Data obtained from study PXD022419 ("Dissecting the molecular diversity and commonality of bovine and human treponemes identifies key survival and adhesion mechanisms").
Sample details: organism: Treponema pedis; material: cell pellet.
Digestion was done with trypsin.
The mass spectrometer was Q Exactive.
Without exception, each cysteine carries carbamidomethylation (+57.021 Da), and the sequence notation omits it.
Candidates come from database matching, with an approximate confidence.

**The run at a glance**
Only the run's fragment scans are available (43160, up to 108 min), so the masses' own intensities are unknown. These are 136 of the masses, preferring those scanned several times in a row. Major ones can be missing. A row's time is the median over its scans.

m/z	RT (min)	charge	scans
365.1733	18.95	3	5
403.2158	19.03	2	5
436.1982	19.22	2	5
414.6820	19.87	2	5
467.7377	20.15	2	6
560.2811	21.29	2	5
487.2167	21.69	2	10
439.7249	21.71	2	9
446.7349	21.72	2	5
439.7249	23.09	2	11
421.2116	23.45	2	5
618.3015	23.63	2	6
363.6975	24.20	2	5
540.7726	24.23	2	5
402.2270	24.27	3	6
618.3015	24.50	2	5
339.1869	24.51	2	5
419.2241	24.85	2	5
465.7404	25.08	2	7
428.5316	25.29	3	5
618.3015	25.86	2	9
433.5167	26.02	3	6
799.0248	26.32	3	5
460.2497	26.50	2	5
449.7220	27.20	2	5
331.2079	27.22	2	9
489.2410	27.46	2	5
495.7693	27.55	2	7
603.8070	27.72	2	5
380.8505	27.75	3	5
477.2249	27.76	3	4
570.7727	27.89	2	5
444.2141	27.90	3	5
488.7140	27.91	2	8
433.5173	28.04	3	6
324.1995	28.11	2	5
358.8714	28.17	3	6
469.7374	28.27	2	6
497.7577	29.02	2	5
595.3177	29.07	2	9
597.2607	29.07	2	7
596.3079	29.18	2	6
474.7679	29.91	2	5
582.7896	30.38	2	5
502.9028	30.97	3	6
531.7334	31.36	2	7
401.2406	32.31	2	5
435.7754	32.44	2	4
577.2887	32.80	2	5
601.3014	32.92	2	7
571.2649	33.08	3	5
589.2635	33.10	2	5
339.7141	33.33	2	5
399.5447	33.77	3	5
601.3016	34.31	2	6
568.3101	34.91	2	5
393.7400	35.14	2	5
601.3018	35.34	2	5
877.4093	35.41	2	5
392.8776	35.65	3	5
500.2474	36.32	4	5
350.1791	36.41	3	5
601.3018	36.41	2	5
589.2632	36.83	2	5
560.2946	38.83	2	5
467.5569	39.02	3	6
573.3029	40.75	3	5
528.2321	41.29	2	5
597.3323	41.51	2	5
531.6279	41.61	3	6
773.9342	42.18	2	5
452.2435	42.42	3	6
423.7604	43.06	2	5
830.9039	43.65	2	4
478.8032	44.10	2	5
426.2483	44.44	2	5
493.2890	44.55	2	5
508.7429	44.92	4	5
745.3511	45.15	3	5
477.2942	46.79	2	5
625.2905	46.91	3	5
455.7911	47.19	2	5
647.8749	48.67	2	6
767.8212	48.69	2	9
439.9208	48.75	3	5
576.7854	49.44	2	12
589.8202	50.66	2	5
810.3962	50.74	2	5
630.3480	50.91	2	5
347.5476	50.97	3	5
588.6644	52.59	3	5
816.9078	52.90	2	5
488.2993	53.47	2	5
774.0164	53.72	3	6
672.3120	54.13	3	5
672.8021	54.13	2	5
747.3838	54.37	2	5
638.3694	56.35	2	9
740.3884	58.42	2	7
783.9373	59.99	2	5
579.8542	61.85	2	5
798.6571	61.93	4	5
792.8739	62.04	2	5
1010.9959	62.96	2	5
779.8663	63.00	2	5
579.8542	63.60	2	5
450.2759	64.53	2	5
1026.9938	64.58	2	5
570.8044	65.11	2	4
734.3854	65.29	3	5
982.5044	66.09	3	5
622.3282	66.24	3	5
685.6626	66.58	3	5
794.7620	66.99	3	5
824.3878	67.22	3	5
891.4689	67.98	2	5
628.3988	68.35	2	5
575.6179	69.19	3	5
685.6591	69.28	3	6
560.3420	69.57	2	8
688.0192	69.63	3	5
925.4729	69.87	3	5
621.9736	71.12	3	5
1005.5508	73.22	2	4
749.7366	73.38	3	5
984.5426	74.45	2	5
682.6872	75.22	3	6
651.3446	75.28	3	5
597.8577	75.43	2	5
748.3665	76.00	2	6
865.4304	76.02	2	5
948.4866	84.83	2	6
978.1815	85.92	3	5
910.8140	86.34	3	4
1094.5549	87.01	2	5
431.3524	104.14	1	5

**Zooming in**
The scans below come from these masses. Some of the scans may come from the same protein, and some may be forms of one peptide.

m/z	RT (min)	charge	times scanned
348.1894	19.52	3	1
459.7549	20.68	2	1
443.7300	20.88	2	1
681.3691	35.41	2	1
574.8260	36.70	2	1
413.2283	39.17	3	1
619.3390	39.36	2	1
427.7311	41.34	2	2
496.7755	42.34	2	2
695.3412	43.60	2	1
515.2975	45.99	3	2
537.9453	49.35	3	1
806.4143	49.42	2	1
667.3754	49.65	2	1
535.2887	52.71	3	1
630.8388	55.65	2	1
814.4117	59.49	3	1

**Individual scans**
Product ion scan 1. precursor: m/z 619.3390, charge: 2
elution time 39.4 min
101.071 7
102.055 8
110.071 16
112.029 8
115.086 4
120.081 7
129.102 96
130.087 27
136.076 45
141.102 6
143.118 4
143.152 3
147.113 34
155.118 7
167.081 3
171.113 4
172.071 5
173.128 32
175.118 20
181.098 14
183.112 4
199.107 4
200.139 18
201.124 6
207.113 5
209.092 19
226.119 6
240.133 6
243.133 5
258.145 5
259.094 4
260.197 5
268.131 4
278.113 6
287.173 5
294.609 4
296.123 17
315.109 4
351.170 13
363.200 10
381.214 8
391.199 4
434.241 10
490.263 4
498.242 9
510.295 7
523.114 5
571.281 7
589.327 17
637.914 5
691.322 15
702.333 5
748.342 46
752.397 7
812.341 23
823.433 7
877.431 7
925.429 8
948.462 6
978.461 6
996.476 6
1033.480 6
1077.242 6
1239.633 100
Best hit: KLEELDSYIK
Chance of being right: 90%
Protein: Zinc ABC transporter periplasmic zinc-binding protein (troA, S6A9A4, Treponema pedis)
Fragment ions:
101.071 7 = ?
102.055 8 = immonium E
110.071 16 = ?
112.029 8 = ?
115.086 4 = ?
120.081 7 = ?
129.102 96 = y1-H2O
130.087 27 = y1-NH3
136.076 45 = immonium Y
141.102 6 = ?
143.118 4 = ?
143.152 3 = ?
147.113 34 = y1
155.118 7 = ?
167.081 3 = ?
171.113 4 = ?
172.071 5 = ?
173.128 32 = ?
175.118 20 = ?
181.098 14 = ?
183.112 4 = ?
199.107 4 = ?
200.139 18 = ?
201.124 6 = ?
207.113 5 = ?
209.092 19 = ?
226.119 6 = ?
240.133 6 = ?
243.133 5 = ?
258.145 5 = ?
259.094 4 = ?
260.197 5 = y2
268.131 4 = ?
278.113 6 = ?
287.173 5 = ?
294.609 4 = ?
296.123 17 = ?
315.109 4 = ?
351.170 13 = ?
363.200 10 = ?
381.214 8 = ?
391.199 4 = ?
434.241 10 = ?
490.263 4 = ?
498.242 9 = ?
510.295 7 = y4
523.114 5 = ?
571.281 7 = ?
589.327 17 = ?
637.914 5 = ?
691.322 15 = ?
702.333 5 = ?
748.342 46 = ?
752.397 7 = ?
812.341 23 = ?
823.433 7 = ?
877.431 7 = ?
925.429 8 = ?
948.462 6 = ?
978.461 6 = b8
996.476 6 = y8
1033.480 6 = ?
1077.242 6 = ?
1239.633 100 = ?

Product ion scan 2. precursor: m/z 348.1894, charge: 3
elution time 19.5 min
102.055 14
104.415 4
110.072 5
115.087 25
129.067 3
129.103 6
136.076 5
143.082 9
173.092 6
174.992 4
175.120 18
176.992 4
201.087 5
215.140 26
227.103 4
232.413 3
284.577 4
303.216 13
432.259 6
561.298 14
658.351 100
Best hit: AAEIPEEKR
Chance of being right: 99%
Protein: Zinc ABC transporter periplasmic zinc-binding protein (troA, S6A9A4, Treponema pedis)
Fragment ions:
102.055 14 = immonium E
104.415 4 = ?
110.072 5 = ?
115.087 25 = a2
129.067 3 = ?
129.103 6 = ?
136.076 5 = ?
143.082 9 = b2
173.092 6 = int(AE-CO)
174.992 4 = ?
175.120 18 = y1
176.992 4 = ?
201.087 5 = int(AE)
215.140 26 = ?
227.103 4 = int(PE)
232.413 3 = ?
284.577 4 = ?
303.216 13 = y2
432.259 6 = y3
561.298 14 = y4
658.351 100 = y5

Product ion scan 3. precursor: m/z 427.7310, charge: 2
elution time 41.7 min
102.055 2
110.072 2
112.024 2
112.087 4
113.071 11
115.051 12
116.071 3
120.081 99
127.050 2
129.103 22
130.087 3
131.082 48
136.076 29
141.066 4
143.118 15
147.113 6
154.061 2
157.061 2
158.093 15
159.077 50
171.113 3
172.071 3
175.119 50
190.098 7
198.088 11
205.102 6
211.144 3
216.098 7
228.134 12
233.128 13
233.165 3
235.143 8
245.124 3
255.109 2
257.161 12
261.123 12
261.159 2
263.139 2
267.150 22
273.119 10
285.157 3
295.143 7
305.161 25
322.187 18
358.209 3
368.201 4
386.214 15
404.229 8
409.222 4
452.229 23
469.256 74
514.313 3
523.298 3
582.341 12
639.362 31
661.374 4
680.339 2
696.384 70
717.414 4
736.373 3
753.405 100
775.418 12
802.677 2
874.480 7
Best hit: TGGGIFFR
Chance of being right: 99%
Protein: Outer membrane protein beta-barrel domain-containing protein (TPE_1374, S6A8I1, Treponema pedis)
Fragment ions:
102.055 2 = ?
110.072 2 = ?
112.024 2 = ?
112.087 4 = immonium R-NH3
113.071 11 = ?
115.051 12 = int(GG)
116.071 3 = ?
120.081 99 = immonium F
127.050 2 = ?
129.103 22 = ?
130.087 3 = ?
131.082 48 = a2
136.076 29 = ?
141.066 4 = b2-H2O
143.118 15 = int(GI-CO)
147.113 6 = ?
154.061 2 = ?
157.061 2 = ?
158.093 15 = y1-NH3
159.077 50 = b2
171.113 3 = int(GI)
172.071 3 = int(GGG)
175.119 50 = y1
190.098 7 = ?
198.088 11 = b3-H2O
205.102 6 = ?
211.144 3 = ?
216.098 7 = b3
228.134 12 = int(GGI)
233.128 13 = ?
233.165 3 = int(IF-CO)
235.143 8 = ?
245.124 3 = a4
255.109 2 = b4-H2O
257.161 12 = ?
261.123 12 = ?
261.159 2 = int(IF)
263.139 2 = ?
267.150 22 = int(FF-CO)
273.119 10 = b4
285.157 3 = int(GGGI)
295.143 7 = int(FF)
305.161 25 = y2-NH3
322.187 18 = y2
358.209 3 = ?
368.201 4 = ?
386.214 15 = ?
404.229 8 = ?
409.222 4 = ?
452.229 23 = y3-NH3
469.256 74 = y3
514.313 3 = ?
523.298 3 = ?
582.341 12 = y4
639.362 31 = y5
661.374 4 = ?
680.339 2 = b7
696.384 70 = y6
717.414 4 = ?
736.373 3 = y7-NH3
753.405 100 = y7
775.418 12 = ?
802.677 2 = ?
874.480 7 = ?

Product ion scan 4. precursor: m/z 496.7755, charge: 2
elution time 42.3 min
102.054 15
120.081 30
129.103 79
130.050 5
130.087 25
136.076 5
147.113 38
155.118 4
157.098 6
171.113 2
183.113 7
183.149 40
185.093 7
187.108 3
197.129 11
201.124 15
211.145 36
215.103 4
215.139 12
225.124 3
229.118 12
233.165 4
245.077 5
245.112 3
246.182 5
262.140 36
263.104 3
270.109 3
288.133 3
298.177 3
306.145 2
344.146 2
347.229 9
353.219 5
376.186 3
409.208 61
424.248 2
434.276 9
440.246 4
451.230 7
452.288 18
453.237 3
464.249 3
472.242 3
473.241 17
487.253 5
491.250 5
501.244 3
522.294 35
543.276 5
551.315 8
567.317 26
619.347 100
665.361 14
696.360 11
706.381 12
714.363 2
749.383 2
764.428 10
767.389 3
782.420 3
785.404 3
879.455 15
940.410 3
Best hit: LDVNGFTVK
Chance of being right: 99%
Protein: Outer membrane protein beta-barrel domain-containing protein (TPE_1374, S6A8I1, Treponema pedis)
Fragment ions:
102.054 15 = ?
120.081 30 = immonium F
129.103 79 = y1-H2O
130.050 5 = ?
130.087 25 = y1-NH3
136.076 5 = ?
147.113 38 = y1
155.118 4 = ?
157.098 6 = ?
171.113 2 = ?
183.113 7 = ?
183.149 40 = ?
185.093 7 = ?
187.108 3 = ?
197.129 11 = ?
201.124 15 = a2
211.145 36 = ?
215.103 4 = ?
215.139 12 = ?
225.124 3 = ?
229.118 12 = b2
233.165 4 = ?
245.077 5 = ?
245.112 3 = ?
246.182 5 = y2
262.140 36 = ?
263.104 3 = ?
270.109 3 = ?
288.133 3 = int(GFT-H2O)
298.177 3 = ?
306.145 2 = int(GFT)
344.146 2 = ?
347.229 9 = y3
353.219 5 = ?
376.186 3 = ?
409.208 61 = ?
424.248 2 = ?
434.276 9 = ?
440.246 4 = ?
451.230 7 = ?
452.288 18 = ?
453.237 3 = ?
464.249 3 = ?
472.242 3 = ?
473.241 17 = ?
487.253 5 = ?
491.250 5 = ?
501.244 3 = ?
522.294 35 = ?
543.276 5 = ?
551.315 8 = y5
567.317 26 = ?
619.347 100 = ?
665.361 14 = y6
696.360 11 = ?
706.381 12 = ?
714.363 2 = ?
749.383 2 = ?
764.428 10 = y7
767.389 3 = ?
782.420 3 = ?
785.404 3 = ?
879.455 15 = y8
940.410 3 = ?
Probable second peptide in the scan: ELKVDEASPLFDK (3+, m/z 497.60): y2 262.14, y3 409.21, y4 522.29, y5 619.35, y6 706.38, b6 714.36, b7 785.40

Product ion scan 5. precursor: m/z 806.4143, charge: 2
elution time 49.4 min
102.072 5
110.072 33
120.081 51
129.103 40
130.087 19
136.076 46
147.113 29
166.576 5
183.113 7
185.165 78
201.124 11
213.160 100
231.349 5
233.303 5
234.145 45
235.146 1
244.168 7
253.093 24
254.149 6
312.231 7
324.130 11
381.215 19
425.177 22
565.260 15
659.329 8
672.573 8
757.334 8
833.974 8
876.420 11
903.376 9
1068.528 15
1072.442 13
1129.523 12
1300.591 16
Best hit: VLVTAHDAFNYFSK
Chance of being right: 99%
Protein: Zinc ABC transporter periplasmic zinc-binding protein (troA, S6A9A4, Treponema pedis)
Fragment ions:
102.072 5 = ?
110.072 33 = immonium H
120.081 51 = immonium F
129.103 40 = y1-H2O
130.087 19 = y1-NH3
136.076 46 = immonium Y
147.113 29 = y1
166.576 5 = ?
183.113 7 = int(VT-H2O)
185.165 78 = a2
201.124 11 = int(VT)
213.160 100 = b2
231.349 5 = ?
233.303 5 = ?
234.145 45 = y2
235.146 1 = ?
244.168 7 = ?
253.093 24 = int(HD)
254.149 6 = ?
312.231 7 = b3
324.130 11 = int(AHD)
381.215 19 = y3
425.177 22 = int(TAHD)
565.260 15 = ?
659.329 8 = ?
672.573 8 = ?
757.334 8 = ?
833.974 8 = ?
876.420 11 = y7
903.376 9 = ?
1068.528 15 = b10
1072.442 13 = ?
1129.523 12 = ?
1300.591 16 = y11

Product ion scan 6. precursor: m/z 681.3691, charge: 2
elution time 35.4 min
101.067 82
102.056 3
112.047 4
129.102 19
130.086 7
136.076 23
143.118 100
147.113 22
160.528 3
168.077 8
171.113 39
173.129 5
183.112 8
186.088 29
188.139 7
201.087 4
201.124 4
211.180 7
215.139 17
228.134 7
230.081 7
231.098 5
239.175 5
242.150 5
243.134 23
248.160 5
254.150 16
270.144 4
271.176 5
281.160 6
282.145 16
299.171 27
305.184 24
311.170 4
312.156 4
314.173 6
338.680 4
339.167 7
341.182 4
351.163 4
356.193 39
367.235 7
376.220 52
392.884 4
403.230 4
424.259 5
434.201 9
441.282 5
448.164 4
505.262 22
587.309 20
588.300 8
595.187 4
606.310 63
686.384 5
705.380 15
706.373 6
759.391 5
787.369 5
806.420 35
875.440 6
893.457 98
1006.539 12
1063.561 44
Best hit: GLQGISTVTEAGTK
Chance of being right: 99%
Protein: Zinc ABC transporter periplasmic zinc-binding protein (troA, S6A9A4, Treponema pedis)
Fragment ions:
101.067 82 = ?
102.056 3 = immonium E
112.047 4 = ?
129.102 19 = y1-H2O
130.086 7 = y1-NH3
136.076 23 = ?
143.118 100 = a2
147.113 22 = y1
160.528 3 = ?
168.077 8 = ?
171.113 39 = b2
173.129 5 = int(IS-CO)
183.112 8 = int(IS-H2O)
186.088 29 = int(QG)
188.139 7 = ?
201.087 4 = int(EA)
201.124 4 = int(IS)
211.180 7 = ?
215.139 17 = ?
228.134 7 = ?
230.081 7 = ?
231.098 5 = int(TE)
239.175 5 = ?
242.150 5 = int(LQ)
243.134 23 = ?
248.160 5 = y2
254.150 16 = ?
270.144 4 = ?
271.176 5 = a3
281.160 6 = b3-H2O
282.145 16 = b3-NH3
299.171 27 = b3
305.184 24 = y3
311.170 4 = ?
312.156 4 = ?
314.173 6 = ?
338.680 4 = ?
339.167 7 = b4-NH3
341.182 4 = ?
351.163 4 = ?
356.193 39 = b4
367.235 7 = ?
376.220 52 = y4
392.884 4 = ?
403.230 4 = ?
424.259 5 = ?
434.201 9 = ?
441.282 5 = ?
448.164 4 = ?
505.262 22 = y5
587.309 20 = y12-H2O²⁺
588.300 8 = y6-H2O
595.187 4 = ?
606.310 63 = y6
686.384 5 = ?
705.380 15 = y7
706.373 6 = ?
759.391 5 = ?
787.369 5 = ?
806.420 35 = y8
875.440 6 = y9-H2O
893.457 98 = y9
1006.539 12 = y10
1063.561 44 = y11

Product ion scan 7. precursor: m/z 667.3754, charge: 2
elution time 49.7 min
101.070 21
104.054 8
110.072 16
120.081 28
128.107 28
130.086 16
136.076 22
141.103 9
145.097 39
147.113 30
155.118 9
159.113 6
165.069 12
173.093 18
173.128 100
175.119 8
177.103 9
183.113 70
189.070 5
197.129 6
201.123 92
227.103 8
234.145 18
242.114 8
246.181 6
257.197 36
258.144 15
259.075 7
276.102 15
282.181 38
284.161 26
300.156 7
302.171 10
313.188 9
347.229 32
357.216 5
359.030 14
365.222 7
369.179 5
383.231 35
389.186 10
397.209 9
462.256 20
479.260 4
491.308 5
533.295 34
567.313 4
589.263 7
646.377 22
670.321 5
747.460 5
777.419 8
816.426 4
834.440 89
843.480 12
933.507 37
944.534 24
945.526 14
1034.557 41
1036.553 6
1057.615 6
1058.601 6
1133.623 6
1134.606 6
Best hit: VTVTVGMIADTVK
Chance of being right: 99%
Protein: Zinc ABC transporter periplasmic zinc-binding protein (troA, S6A9A4, Treponema pedis)
Fragment ions:
101.070 21 = ?
104.054 8 = immonium M
110.072 16 = ?
120.081 28 = ?
128.107 28 = ?
130.086 16 = y1-NH3
136.076 22 = ?
141.103 9 = ?
145.097 39 = ?
147.113 30 = y1
155.118 9 = ?
159.113 6 = ?
165.069 12 = ?
173.093 18 = ?
173.128 100 = a2
175.119 8 = ?
177.103 9 = ?
183.113 70 = b2-H2O
189.070 5 = int(GM)
197.129 6 = ?
201.123 92 = b2
227.103 8 = ?
234.145 18 = ?
242.114 8 = ?
246.181 6 = y2
257.197 36 = ?
258.144 15 = int(TVG)
259.075 7 = ?
276.102 15 = ?
282.181 38 = b3-H2O
284.161 26 = int(TVT-H2O)
300.156 7 = int(IAD)
302.171 10 = int(TVT)
313.188 9 = ?
347.229 32 = y3
357.216 5 = int(VTVG)
359.030 14 = ?
365.222 7 = ?
369.179 5 = ?
383.231 35 = b4-H2O
389.186 10 = int(TVGM)
397.209 9 = ?
462.256 20 = y4
479.260 4 = ?
491.308 5 = ?
533.295 34 = y5
567.313 4 = y11²⁺
589.263 7 = ?
646.377 22 = y6
670.321 5 = ?
747.460 5 = ?
777.419 8 = y7
816.426 4 = y8-H2O
834.440 89 = y8
843.480 12 = ?
933.507 37 = y9
944.534 24 = ?
945.526 14 = ?
1034.557 41 = y10
1036.553 6 = ?
1057.615 6 = ?
1058.601 6 = ?
1133.623 6 = y11
1134.606 6 = ?

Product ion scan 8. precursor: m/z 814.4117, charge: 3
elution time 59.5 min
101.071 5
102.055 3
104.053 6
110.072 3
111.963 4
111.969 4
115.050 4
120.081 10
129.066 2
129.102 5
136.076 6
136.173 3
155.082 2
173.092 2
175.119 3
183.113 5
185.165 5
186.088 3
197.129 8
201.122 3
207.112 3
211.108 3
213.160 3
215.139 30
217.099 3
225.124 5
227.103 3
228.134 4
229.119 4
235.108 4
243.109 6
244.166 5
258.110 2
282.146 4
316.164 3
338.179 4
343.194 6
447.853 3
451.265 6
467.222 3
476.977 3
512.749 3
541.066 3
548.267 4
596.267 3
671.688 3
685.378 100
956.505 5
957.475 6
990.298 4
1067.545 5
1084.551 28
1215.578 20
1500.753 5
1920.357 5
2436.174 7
Best hit: EIGGQEVEVTALMGAGVDPHLYR
Chance of being right: 90%
Protein: Zinc ABC transporter periplasmic zinc-binding protein (troA, S6A9A4, Treponema pedis)
Fragment ions:
101.071 5 = immonium Q
102.055 3 = a1
104.053 6 = immonium M
110.072 3 = immonium H
111.963 4 = ?
111.969 4 = ?
115.050 4 = int(GG)
120.081 10 = ?
129.066 2 = int(GA)
129.102 5 = ?
136.076 6 = immonium Y
136.173 3 = ?
155.082 2 = int(TA-H2O)
173.092 2 = int(TA)
175.119 3 = y1
183.113 5 = int(VT-H2O)
185.165 5 = ?
186.088 3 = int(GQ)
197.129 8 = ?
201.122 3 = int(VT)
207.112 3 = ?
211.108 3 = int(EV-H2O)
213.160 3 = ?
215.139 30 = a2
217.099 3 = ?
225.124 5 = b2-H2O
227.103 3 = ?
228.134 4 = int(IGG)
229.119 4 = int(EV)
235.108 4 = ?
243.109 6 = int(GGQ)
244.166 5 = ?
258.110 2 = int(QE)
282.146 4 = b3-H2O
316.164 3 = ?
338.179 4 = y2
343.194 6 = y5²⁺
447.853 3 = ?
451.265 6 = y3
467.222 3 = b5-H2O
476.977 3 = ?
512.749 3 = ?
541.066 3 = ?
548.267 4 = ?
596.267 3 = b6-H2O
671.688 3 = ?
685.378 100 = y5
956.505 5 = y8
957.475 6 = ?
990.298 4 = ?
1067.545 5 = y10-NH3
1084.551 28 = y10
1215.578 20 = y11
1500.753 5 = y14
1920.357 5 = ?
2436.174 7 = ?

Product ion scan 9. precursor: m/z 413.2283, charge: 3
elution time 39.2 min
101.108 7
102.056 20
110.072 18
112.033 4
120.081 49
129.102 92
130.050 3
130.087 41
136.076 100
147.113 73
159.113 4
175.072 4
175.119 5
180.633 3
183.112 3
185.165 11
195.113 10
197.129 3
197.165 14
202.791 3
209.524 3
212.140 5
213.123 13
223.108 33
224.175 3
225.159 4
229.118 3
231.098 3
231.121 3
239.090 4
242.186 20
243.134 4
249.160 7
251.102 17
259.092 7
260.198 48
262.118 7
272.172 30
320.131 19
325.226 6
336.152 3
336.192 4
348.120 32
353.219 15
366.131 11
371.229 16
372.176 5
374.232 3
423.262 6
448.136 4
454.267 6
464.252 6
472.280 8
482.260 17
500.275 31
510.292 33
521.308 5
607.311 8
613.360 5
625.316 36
Same neutral mass as scan 1, at another charge and at about the same time. Recurring here: that scan's y1, y2 and y4.
Best hit: KLEELDSYIK
Chance of being right: 99%
Protein: Zinc ABC transporter periplasmic zinc-binding protein (troA, S6A9A4, Treponema pedis)
Fragment ions:
101.108 7 = a1
102.056 20 = immonium E
110.072 18 = ?
112.033 4 = ?
120.081 49 = ?
129.102 92 = y1-H2O
130.050 3 = ?
130.087 41 = y1-NH3
136.076 100 = immonium Y
147.113 73 = y1
159.113 4 = ?
175.072 4 = ?
175.119 5 = ?
180.633 3 = ?
183.112 3 = ?
185.165 11 = ?
195.113 10 = ?
197.129 3 = ?
197.165 14 = ?
202.791 3 = ?
209.524 3 = ?
212.140 5 = ?
213.123 13 = ?
223.108 33 = int(SY-CO)
224.175 3 = b2-H2O
225.159 4 = b2-NH3
229.118 3 = int(LD)
231.098 3 = int(EE-CO)
231.121 3 = ?
239.090 4 = ?
242.186 20 = b2
243.134 4 = int(LE)
249.160 7 = ?
251.102 17 = int(SY)
259.092 7 = int(EE)
260.198 48 = y2
262.118 7 = ?
272.172 30 = ?
320.131 19 = ?
325.226 6 = ?
336.152 3 = ?
336.192 4 = ?
348.120 32 = int(DSY-H2O)
353.219 15 = b3-H2O
366.131 11 = int(DSY)
371.229 16 = b3
372.176 5 = int(LEE)
374.232 3 = ?
423.262 6 = y3
448.136 4 = ?
454.267 6 = ?
464.252 6 = ?
472.280 8 = a4
482.260 17 = b4-H2O
500.275 31 = b4
510.292 33 = y4
521.308 5 = ?
607.311 8 = y5-H2O
613.360 5 = b5
625.316 36 = y5

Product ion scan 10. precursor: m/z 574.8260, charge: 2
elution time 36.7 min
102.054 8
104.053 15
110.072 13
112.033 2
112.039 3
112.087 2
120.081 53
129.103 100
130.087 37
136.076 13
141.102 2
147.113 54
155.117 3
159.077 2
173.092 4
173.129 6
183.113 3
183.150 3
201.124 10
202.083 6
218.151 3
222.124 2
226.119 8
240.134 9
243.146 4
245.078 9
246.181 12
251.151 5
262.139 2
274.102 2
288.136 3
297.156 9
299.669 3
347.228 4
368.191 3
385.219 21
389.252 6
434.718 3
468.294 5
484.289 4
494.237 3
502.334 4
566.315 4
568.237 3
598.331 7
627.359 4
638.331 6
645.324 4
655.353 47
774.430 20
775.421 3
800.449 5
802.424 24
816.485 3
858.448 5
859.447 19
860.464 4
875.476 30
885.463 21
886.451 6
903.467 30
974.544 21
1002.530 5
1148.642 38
Compared with scan 4, the neutral mass is about 156.10 Da heavier. Shared peaks include scan 4's y1, y2 and y3. Shifted by that mass: scan 4's b2 to 385.22 (b3 here).
Best hit: RLDVNGFTVK
Chance of being right: 99%
Protein: Outer membrane protein beta-barrel domain-containing protein (TPE_1374, S6A8I1, Treponema pedis)
Fragment ions:
102.054 8 = ?
104.053 15 = ?
110.072 13 = ?
112.033 2 = ?
112.039 3 = ?
112.087 2 = immonium R-NH3
120.081 53 = immonium F
129.103 100 = y1-H2O
130.087 37 = y1-NH3
136.076 13 = ?
141.102 2 = ?
147.113 54 = y1
155.117 3 = ?
159.077 2 = ?
173.092 4 = ?
173.129 6 = int(TV-CO)
183.113 3 = int(TV-H2O)
183.150 3 = ?
201.124 10 = int(TV)
202.083 6 = ?
218.151 3 = ?
222.124 2 = ?
226.119 8 = ?
240.134 9 = ?
243.146 4 = ?
245.078 9 = ?
246.181 12 = y2
251.151 5 = ?
262.139 2 = ?
274.102 2 = ?
288.136 3 = ?
297.156 9 = ?
299.669 3 = b5²⁺
347.228 4 = y3
368.191 3 = b3-NH3
385.219 21 = b3
389.252 6 = ?
434.718 3 = ?
468.294 5 = ?
484.289 4 = b4
494.237 3 = ?
502.334 4 = ?
566.315 4 = prec-NH3²⁺
568.237 3 = ?
598.331 7 = b5
627.359 4 = a6
638.331 6 = b6-NH3
645.324 4 = ?
655.353 47 = b6
774.430 20 = a7
775.421 3 = ?
800.449 5 = ?
802.424 24 = b7
816.485 3 = ?
858.448 5 = ?
859.447 19 = ?
860.464 4 = ?
875.476 30 = a8
885.463 21 = b8-H2O
886.451 6 = b8-NH3
903.467 30 = b8
974.544 21 = a9
1002.530 5 = b9
1148.642 38 = prec

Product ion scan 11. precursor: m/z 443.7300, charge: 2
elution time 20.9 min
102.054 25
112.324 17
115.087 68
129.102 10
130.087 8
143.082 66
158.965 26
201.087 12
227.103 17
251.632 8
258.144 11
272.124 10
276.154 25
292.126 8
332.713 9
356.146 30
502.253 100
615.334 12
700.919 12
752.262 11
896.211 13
Relative to scan 2, this peptide measures about 156.10 Da lighter. The peaks in common include that scan's b2. Shifted by that mass: scan 2's y3 to 276.15 (y2 here), y5 to 502.25 (y4 here).
Best hit: AAEIPEEK
Chance of being right: 99%
Protein: Zinc ABC transporter periplasmic zinc-binding protein (troA, S6A9A4, Treponema pedis)
Fragment ions:
102.054 25 = immonium E
112.324 17 = ?
115.087 68 = a2
129.102 10 = y1-H2O
130.087 8 = y1-NH3
143.082 66 = b2
158.965 26 = ?
201.087 12 = int(AE)
227.103 17 = int(PE)
251.632 8 = y4²⁺
258.144 11 = y2-H2O
272.124 10 = b3
276.154 25 = y2
292.126 8 = ?
332.713 9 = ?
356.146 30 = int(PEE)
502.253 100 = y4
615.334 12 = y5
700.919 12 = ?
752.262 11 = ?
896.211 13 = ?

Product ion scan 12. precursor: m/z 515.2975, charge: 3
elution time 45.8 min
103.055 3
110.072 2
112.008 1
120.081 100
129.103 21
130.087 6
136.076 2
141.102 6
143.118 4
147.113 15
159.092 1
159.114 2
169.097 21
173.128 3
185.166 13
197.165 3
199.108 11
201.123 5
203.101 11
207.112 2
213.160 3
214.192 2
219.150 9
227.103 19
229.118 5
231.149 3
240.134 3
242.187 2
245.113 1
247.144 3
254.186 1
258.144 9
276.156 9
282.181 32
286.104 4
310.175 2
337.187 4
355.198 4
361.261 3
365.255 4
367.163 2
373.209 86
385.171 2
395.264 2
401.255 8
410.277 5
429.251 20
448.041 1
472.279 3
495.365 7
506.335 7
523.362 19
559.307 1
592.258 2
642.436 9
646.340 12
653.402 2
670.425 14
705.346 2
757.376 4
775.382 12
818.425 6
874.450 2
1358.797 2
Best hit: KLPAIFVESSVPEK
Chance of being right: 99%
Protein: Zinc ABC transporter periplasmic zinc-binding protein (troA, S6A9A4, Treponema pedis)
Fragment ions:
103.055 3 = ?
110.072 2 = ?
112.008 1 = ?
120.081 100 = immonium F
129.103 21 = y1-H2O
130.087 6 = y1-NH3
136.076 2 = ?
141.102 6 = int(PA-CO)
143.118 4 = ?
147.113 15 = y1
159.092 1 = ?
159.114 2 = ?
169.097 21 = int(PA)
173.128 3 = ?
185.166 13 = ?
197.165 3 = ?
199.108 11 = int(PE-CO)
201.123 5 = int(VE-CO)
203.101 11 = ?
207.112 2 = ?
213.160 3 = ?
214.192 2 = a2
219.150 9 = int(FV-CO)
227.103 19 = int(PE)
229.118 5 = int(VE)
231.149 3 = ?
240.134 3 = ?
242.187 2 = b2
245.113 1 = ?
247.144 3 = int(FV)
254.186 1 = ?
258.144 9 = y2-H2O
276.156 9 = y2
282.181 32 = int(LPA)
286.104 4 = ?
310.175 2 = ?
337.187 4 = ?
355.198 4 = y3-H2O
361.261 3 = ?
365.255 4 = ?
367.163 2 = ?
373.209 86 = y3
385.171 2 = ?
395.264 2 = int(LPAI)
401.255 8 = ?
410.277 5 = b4
429.251 20 = int(PAIF)
448.041 1 = ?
472.279 3 = y4
495.365 7 = a5
506.335 7 = b5-NH3
523.362 19 = b5
559.307 1 = y5
592.258 2 = ?
642.436 9 = a6
646.340 12 = y6
653.402 2 = b6-NH3
670.425 14 = b6
705.346 2 = ?
757.376 4 = y7-H2O
775.382 12 = y7
818.425 6 = ?
874.450 2 = y8
1358.797 2 = ?

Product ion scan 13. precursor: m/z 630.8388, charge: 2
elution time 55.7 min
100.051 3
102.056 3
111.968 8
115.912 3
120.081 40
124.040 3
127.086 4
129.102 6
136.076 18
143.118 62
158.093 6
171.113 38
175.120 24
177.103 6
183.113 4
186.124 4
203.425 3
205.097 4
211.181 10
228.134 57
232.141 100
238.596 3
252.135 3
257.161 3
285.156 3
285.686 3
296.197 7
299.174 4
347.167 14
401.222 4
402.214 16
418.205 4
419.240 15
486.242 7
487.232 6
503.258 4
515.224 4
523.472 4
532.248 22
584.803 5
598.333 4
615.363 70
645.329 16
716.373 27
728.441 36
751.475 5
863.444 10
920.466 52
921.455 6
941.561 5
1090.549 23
Best hit: GIGLGFALNAN[Deamidated]GR
Chance of being right: 99%
Protein: Outer membrane protein beta-barrel domain-containing protein (TPE_1374, S6A8I1, Treponema pedis)
Fragment ions:
100.051 3 = ?
102.056 3 = ?
111.968 8 = ?
115.912 3 = ?
120.081 40 = immonium F
124.040 3 = ?
127.086 4 = ?
129.102 6 = ?
136.076 18 = ?
143.118 62 = a2
158.093 6 = y1-NH3
171.113 38 = b2
175.120 24 = y1
177.103 6 = int(GF-CO)
183.113 4 = ?
186.124 4 = ?
203.425 3 = ?
205.097 4 = int(GF)
211.181 10 = ?
228.134 57 = b3
232.141 100 = y2
238.596 3 = ?
252.135 3 = ?
257.161 3 = ?
285.156 3 = ?
285.686 3 = ?
296.197 7 = ?
299.174 4 = int(ALN)
347.167 14 = y3
401.222 4 = ?
402.214 16 = ?
418.205 4 = y4
419.240 15 = ?
486.242 7 = ?
487.232 6 = ?
503.258 4 = ?
515.224 4 = y5-NH3
523.472 4 = ?
532.248 22 = y5
584.803 5 = ?
598.333 4 = b7-H2O
615.363 70 = ?
645.329 16 = y6
716.373 27 = y7
728.441 36 = ?
751.475 5 = ?
863.444 10 = y8
920.466 52 = y9
921.455 6 = ?
941.561 5 = ?
1090.549 23 = y11

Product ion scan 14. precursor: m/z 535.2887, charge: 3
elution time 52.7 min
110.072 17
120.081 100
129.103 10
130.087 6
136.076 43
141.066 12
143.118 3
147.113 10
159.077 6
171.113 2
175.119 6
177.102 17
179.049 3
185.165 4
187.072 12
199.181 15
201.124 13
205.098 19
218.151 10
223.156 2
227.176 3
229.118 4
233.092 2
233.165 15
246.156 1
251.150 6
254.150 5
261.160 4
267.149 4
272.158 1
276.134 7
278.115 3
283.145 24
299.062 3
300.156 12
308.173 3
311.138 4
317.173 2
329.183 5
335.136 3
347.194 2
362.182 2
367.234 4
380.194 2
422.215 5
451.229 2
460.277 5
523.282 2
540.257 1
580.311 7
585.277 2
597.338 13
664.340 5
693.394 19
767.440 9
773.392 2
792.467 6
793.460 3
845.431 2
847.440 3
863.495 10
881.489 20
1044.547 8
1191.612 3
Best hit: ADLIFYNGLHLEAK
Chance of being right: 99%
Protein: Zinc ABC transporter periplasmic zinc-binding protein (troA, S6A9A4, Treponema pedis)
Fragment ions:
110.072 17 = immonium H
120.081 100 = immonium F
129.103 10 = y1-H2O
130.087 6 = y1-NH3
136.076 43 = immonium Y
141.066 12 = ?
143.118 3 = int(GL-CO)
147.113 10 = y1
159.077 6 = a2
171.113 2 = int(GL)
175.119 6 = ?
177.102 17 = ?
179.049 3 = ?
185.165 4 = ?
187.072 12 = b2
199.181 15 = int(LI-CO)
201.124 13 = y2-NH3
205.098 19 = ?
218.151 10 = y2
223.156 2 = int(LH-CO)
227.176 3 = int(LI)
229.118 4 = int(DL)
233.092 2 = ?
233.165 15 = int(IF-CO)
246.156 1 = ?
251.150 6 = int(LH)
254.150 5 = ?
261.160 4 = int(IF)
267.149 4 = ?
272.158 1 = a3
276.134 7 = ?
278.115 3 = int(YN)
283.145 24 = int(FY-CO)
299.062 3 = ?
300.156 12 = b3
308.173 3 = int(GLH)
311.138 4 = int(FY)
317.173 2 = ?
329.183 5 = y3-H2O
335.136 3 = int(YNG)
347.194 2 = y3
362.182 2 = int(HLE-H2O)
367.234 4 = ?
380.194 2 = int(HLE)
422.215 5 = int(NGLH)
451.229 2 = int(HLEA)
460.277 5 = y4
523.282 2 = ?
540.257 1 = ?
580.311 7 = y5-NH3
585.277 2 = ?
597.338 13 = y5
664.340 5 = ?
693.394 19 = y6-NH3
767.440 9 = y7
773.392 2 = ?
792.467 6 = ?
793.460 3 = ?
845.431 2 = ?
847.440 3 = ?
863.495 10 = ?
881.489 20 = y8
1044.547 8 = y9
1191.612 3 = y10

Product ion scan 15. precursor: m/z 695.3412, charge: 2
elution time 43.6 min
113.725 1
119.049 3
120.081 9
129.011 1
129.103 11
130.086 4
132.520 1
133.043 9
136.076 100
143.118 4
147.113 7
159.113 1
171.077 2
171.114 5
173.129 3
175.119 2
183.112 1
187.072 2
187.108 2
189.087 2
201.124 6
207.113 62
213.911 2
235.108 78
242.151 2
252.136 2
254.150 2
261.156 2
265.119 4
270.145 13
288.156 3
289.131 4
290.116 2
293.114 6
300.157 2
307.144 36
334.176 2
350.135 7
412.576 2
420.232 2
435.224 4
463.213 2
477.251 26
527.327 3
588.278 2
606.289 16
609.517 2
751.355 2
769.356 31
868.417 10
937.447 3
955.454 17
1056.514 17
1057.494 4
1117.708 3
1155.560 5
Best hit: YAVTSVYEGLCK
Chance of being right: 99%
Protein: Zinc ABC transporter periplasmic zinc-binding protein (troA, S6A9A4, Treponema pedis)
Fragment ions:
113.725 1 = ?
119.049 3 = ?
120.081 9 = ?
129.011 1 = ?
129.103 11 = y1-H2O
130.086 4 = y1-NH3
132.520 1 = ?
133.043 9 = immonium C(cam)
136.076 100 = immonium Y
143.118 4 = int(AV-CO)
147.113 7 = y1
159.113 1 = int(SV-CO)
171.077 2 = int(TS-H2O)
171.114 5 = int(AV)
173.129 3 = int(VT-CO)
175.119 2 = ?
183.112 1 = int(VT-H2O)
187.072 2 = int(EG)
187.108 2 = int(SV)
189.087 2 = int(TS)
201.124 6 = int(VT)
207.113 62 = a2
213.911 2 = ?
235.108 78 = b2
242.151 2 = ?
252.136 2 = ?
254.150 2 = ?
261.156 2 = ?
265.119 4 = int(YE-CO)
270.145 13 = int(VTS-H2O)
288.156 3 = int(VTS)
289.131 4 = y2-H2O
290.116 2 = y2-NH3
293.114 6 = int(YE)
300.157 2 = int(EGL)
307.144 36 = y2
334.176 2 = b3
350.135 7 = int(YEG)
412.576 2 = ?
420.232 2 = y3
435.224 4 = b4
463.213 2 = ?
477.251 26 = y4
527.327 3 = ?
588.278 2 = y5-H2O
606.289 16 = y5
609.517 2 = ?
751.355 2 = y6-H2O
769.356 31 = y6
868.417 10 = y7
937.447 3 = y8-H2O
955.454 17 = y8
1056.514 17 = y9
1057.494 4 = ?
1117.708 3 = ?
1155.560 5 = y10

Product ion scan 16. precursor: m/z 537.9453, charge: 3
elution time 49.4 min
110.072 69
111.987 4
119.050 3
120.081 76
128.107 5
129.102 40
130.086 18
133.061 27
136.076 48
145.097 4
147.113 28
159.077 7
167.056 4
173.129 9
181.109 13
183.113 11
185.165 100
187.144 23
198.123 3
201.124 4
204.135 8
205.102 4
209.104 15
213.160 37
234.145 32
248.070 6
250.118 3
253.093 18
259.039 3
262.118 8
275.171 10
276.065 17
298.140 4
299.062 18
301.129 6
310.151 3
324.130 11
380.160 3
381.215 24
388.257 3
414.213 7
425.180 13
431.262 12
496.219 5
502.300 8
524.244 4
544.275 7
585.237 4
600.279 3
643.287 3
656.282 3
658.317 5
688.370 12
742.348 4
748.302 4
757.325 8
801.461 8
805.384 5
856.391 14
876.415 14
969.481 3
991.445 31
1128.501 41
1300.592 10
The same neutral mass as scan 5, at another charge and at about the same time. Shared peaks include that scan's b2, y1, y2, y3, y7 and y11.
Best hit: VLVTAHDAFNYFSK
Chance of being right: 99%
Protein: Zinc ABC transporter periplasmic zinc-binding protein (troA, S6A9A4, Treponema pedis)
Fragment ions:
110.072 69 = immonium H
111.987 4 = ?
119.050 3 = ?
120.081 76 = immonium F
128.107 5 = ?
129.102 40 = y1-H2O
130.086 18 = y1-NH3
133.061 27 = ?
136.076 48 = immonium Y
145.097 4 = ?
147.113 28 = y1
159.077 7 = ?
167.056 4 = ?
173.129 9 = int(VT-CO)
181.109 13 = int(AH-CO)
183.113 11 = int(VT-H2O)
185.165 100 = a2
187.144 23 = ?
198.123 3 = ?
201.124 4 = int(VT)
204.135 8 = ?
205.102 4 = ?
209.104 15 = int(AH)
213.160 37 = b2
234.145 32 = y2
248.070 6 = ?
250.118 3 = ?
253.093 18 = int(HD)
259.039 3 = ?
262.118 8 = int(FN)
275.171 10 = ?
276.065 17 = ?
298.140 4 = ?
299.062 18 = ?
301.129 6 = ?
310.151 3 = int(TAH)
324.130 11 = int(AHD)
380.160 3 = ?
381.215 24 = y3
388.257 3 = ?
414.213 7 = ?
425.180 13 = int(FNY)
431.262 12 = ?
496.219 5 = int(AFNY)
502.300 8 = ?
524.244 4 = ?
544.275 7 = y4
585.237 4 = ?
600.279 3 = y10²⁺
643.287 3 = ?
656.282 3 = ?
658.317 5 = y5
688.370 12 = ?
742.348 4 = ?
748.302 4 = ?
757.325 8 = ?
801.461 8 = ?
805.384 5 = y6
856.391 14 = ?
876.415 14 = y7
969.481 3 = ?
991.445 31 = y8
1128.501 41 = y9
1300.592 10 = y11
Probable second peptide in the scan: DCLWNIAGK (2+, m/z 538.77): y2 204.14, y3 275.17, b2 276.07, y4 388.26, y5 502.30, y7 801.46

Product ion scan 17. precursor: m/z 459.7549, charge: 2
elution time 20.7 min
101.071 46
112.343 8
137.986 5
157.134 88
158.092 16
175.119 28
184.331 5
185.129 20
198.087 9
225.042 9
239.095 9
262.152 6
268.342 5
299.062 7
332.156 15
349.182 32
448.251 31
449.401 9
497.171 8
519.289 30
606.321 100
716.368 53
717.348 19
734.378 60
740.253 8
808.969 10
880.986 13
Best hit: ALQSAVSSR
Chance of being right: 99%
Protein: Zinc ABC transporter periplasmic zinc-binding protein (troA, S6A9A4, Treponema pedis)
Fragment ions:
101.071 46 = immonium Q
112.343 8 = ?
137.986 5 = ?
157.134 88 = a2
158.092 16 = y1-NH3
175.119 28 = y1
184.331 5 = ?
185.129 20 = b2
198.087 9 = ?
225.042 9 = ?
239.095 9 = ?
262.152 6 = y2
268.342 5 = ?
299.062 7 = ?
332.156 15 = y3-NH3
349.182 32 = y3
448.251 31 = y4
449.401 9 = ?
497.171 8 = ?
519.289 30 = y5
606.321 100 = y6
716.368 53 = y7-H2O
717.348 19 = y7-NH3
734.378 60 = y7
740.253 8 = ?
808.969 10 = ?
880.986 13 = ?

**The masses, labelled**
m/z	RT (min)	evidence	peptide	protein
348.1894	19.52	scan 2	AAEIPEEKR	troA
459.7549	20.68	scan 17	ALQSAVSSR	troA
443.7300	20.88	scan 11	AAEIPEEK	troA
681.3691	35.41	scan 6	GLQGISTVTEAGTK	troA
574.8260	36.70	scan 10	RLDVNGFTVK	Outer membrane protein beta-barrel domain-containing protein (S6A8I1)
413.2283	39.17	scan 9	KLEELDSYIK	troA
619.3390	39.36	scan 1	KLEELDSYIK	troA
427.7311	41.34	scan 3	TGGGIFFR	Outer membrane protein beta-barrel domain-containing protein (S6A8I1)
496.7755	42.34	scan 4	LDVNGFTVK	Outer membrane protein beta-barrel domain-containing protein (S6A8I1)
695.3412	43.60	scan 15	YAVTSVYEGLCK	troA
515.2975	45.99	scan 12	KLPAIFVESSVPEK	troA
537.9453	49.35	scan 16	VLVTAHDAFNYFSK	troA
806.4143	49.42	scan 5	VLVTAHDAFNYFSK	troA
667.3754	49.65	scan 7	VTVTVGMIADTVK	troA
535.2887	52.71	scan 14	ADLIFYNGLHLEAK	troA
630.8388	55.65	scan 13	GIGLGFALNAN[Deamidated]GR	Outer membrane protein beta-barrel domain-containing protein (S6A8I1)
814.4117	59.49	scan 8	EIGGQEVEVTALMGAGVDPHLYR	troA

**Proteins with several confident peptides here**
- Scans 1, 2, 5, 6, 7, 8, 9, 11, 12, 14, 15, 16 and 17: 11 peptides of Zinc ABC transporter periplasmic zinc-binding protein (troA, S6A9A4, Treponema pedis). These scans cover residues 41-76, 88-101, 148-159, 178-187, 190-212, 220-233, 246-259 and 263-271 of its 313 residues.
- Scans 3, 4, 10 and 13: 4 peptides of Outer membrane protein beta-barrel domain-containing protein (TPE_1374, S6A8I1, Treponema pedis). These scans cover residues 28-40, 63-70 and 154-163 of its 179 residues.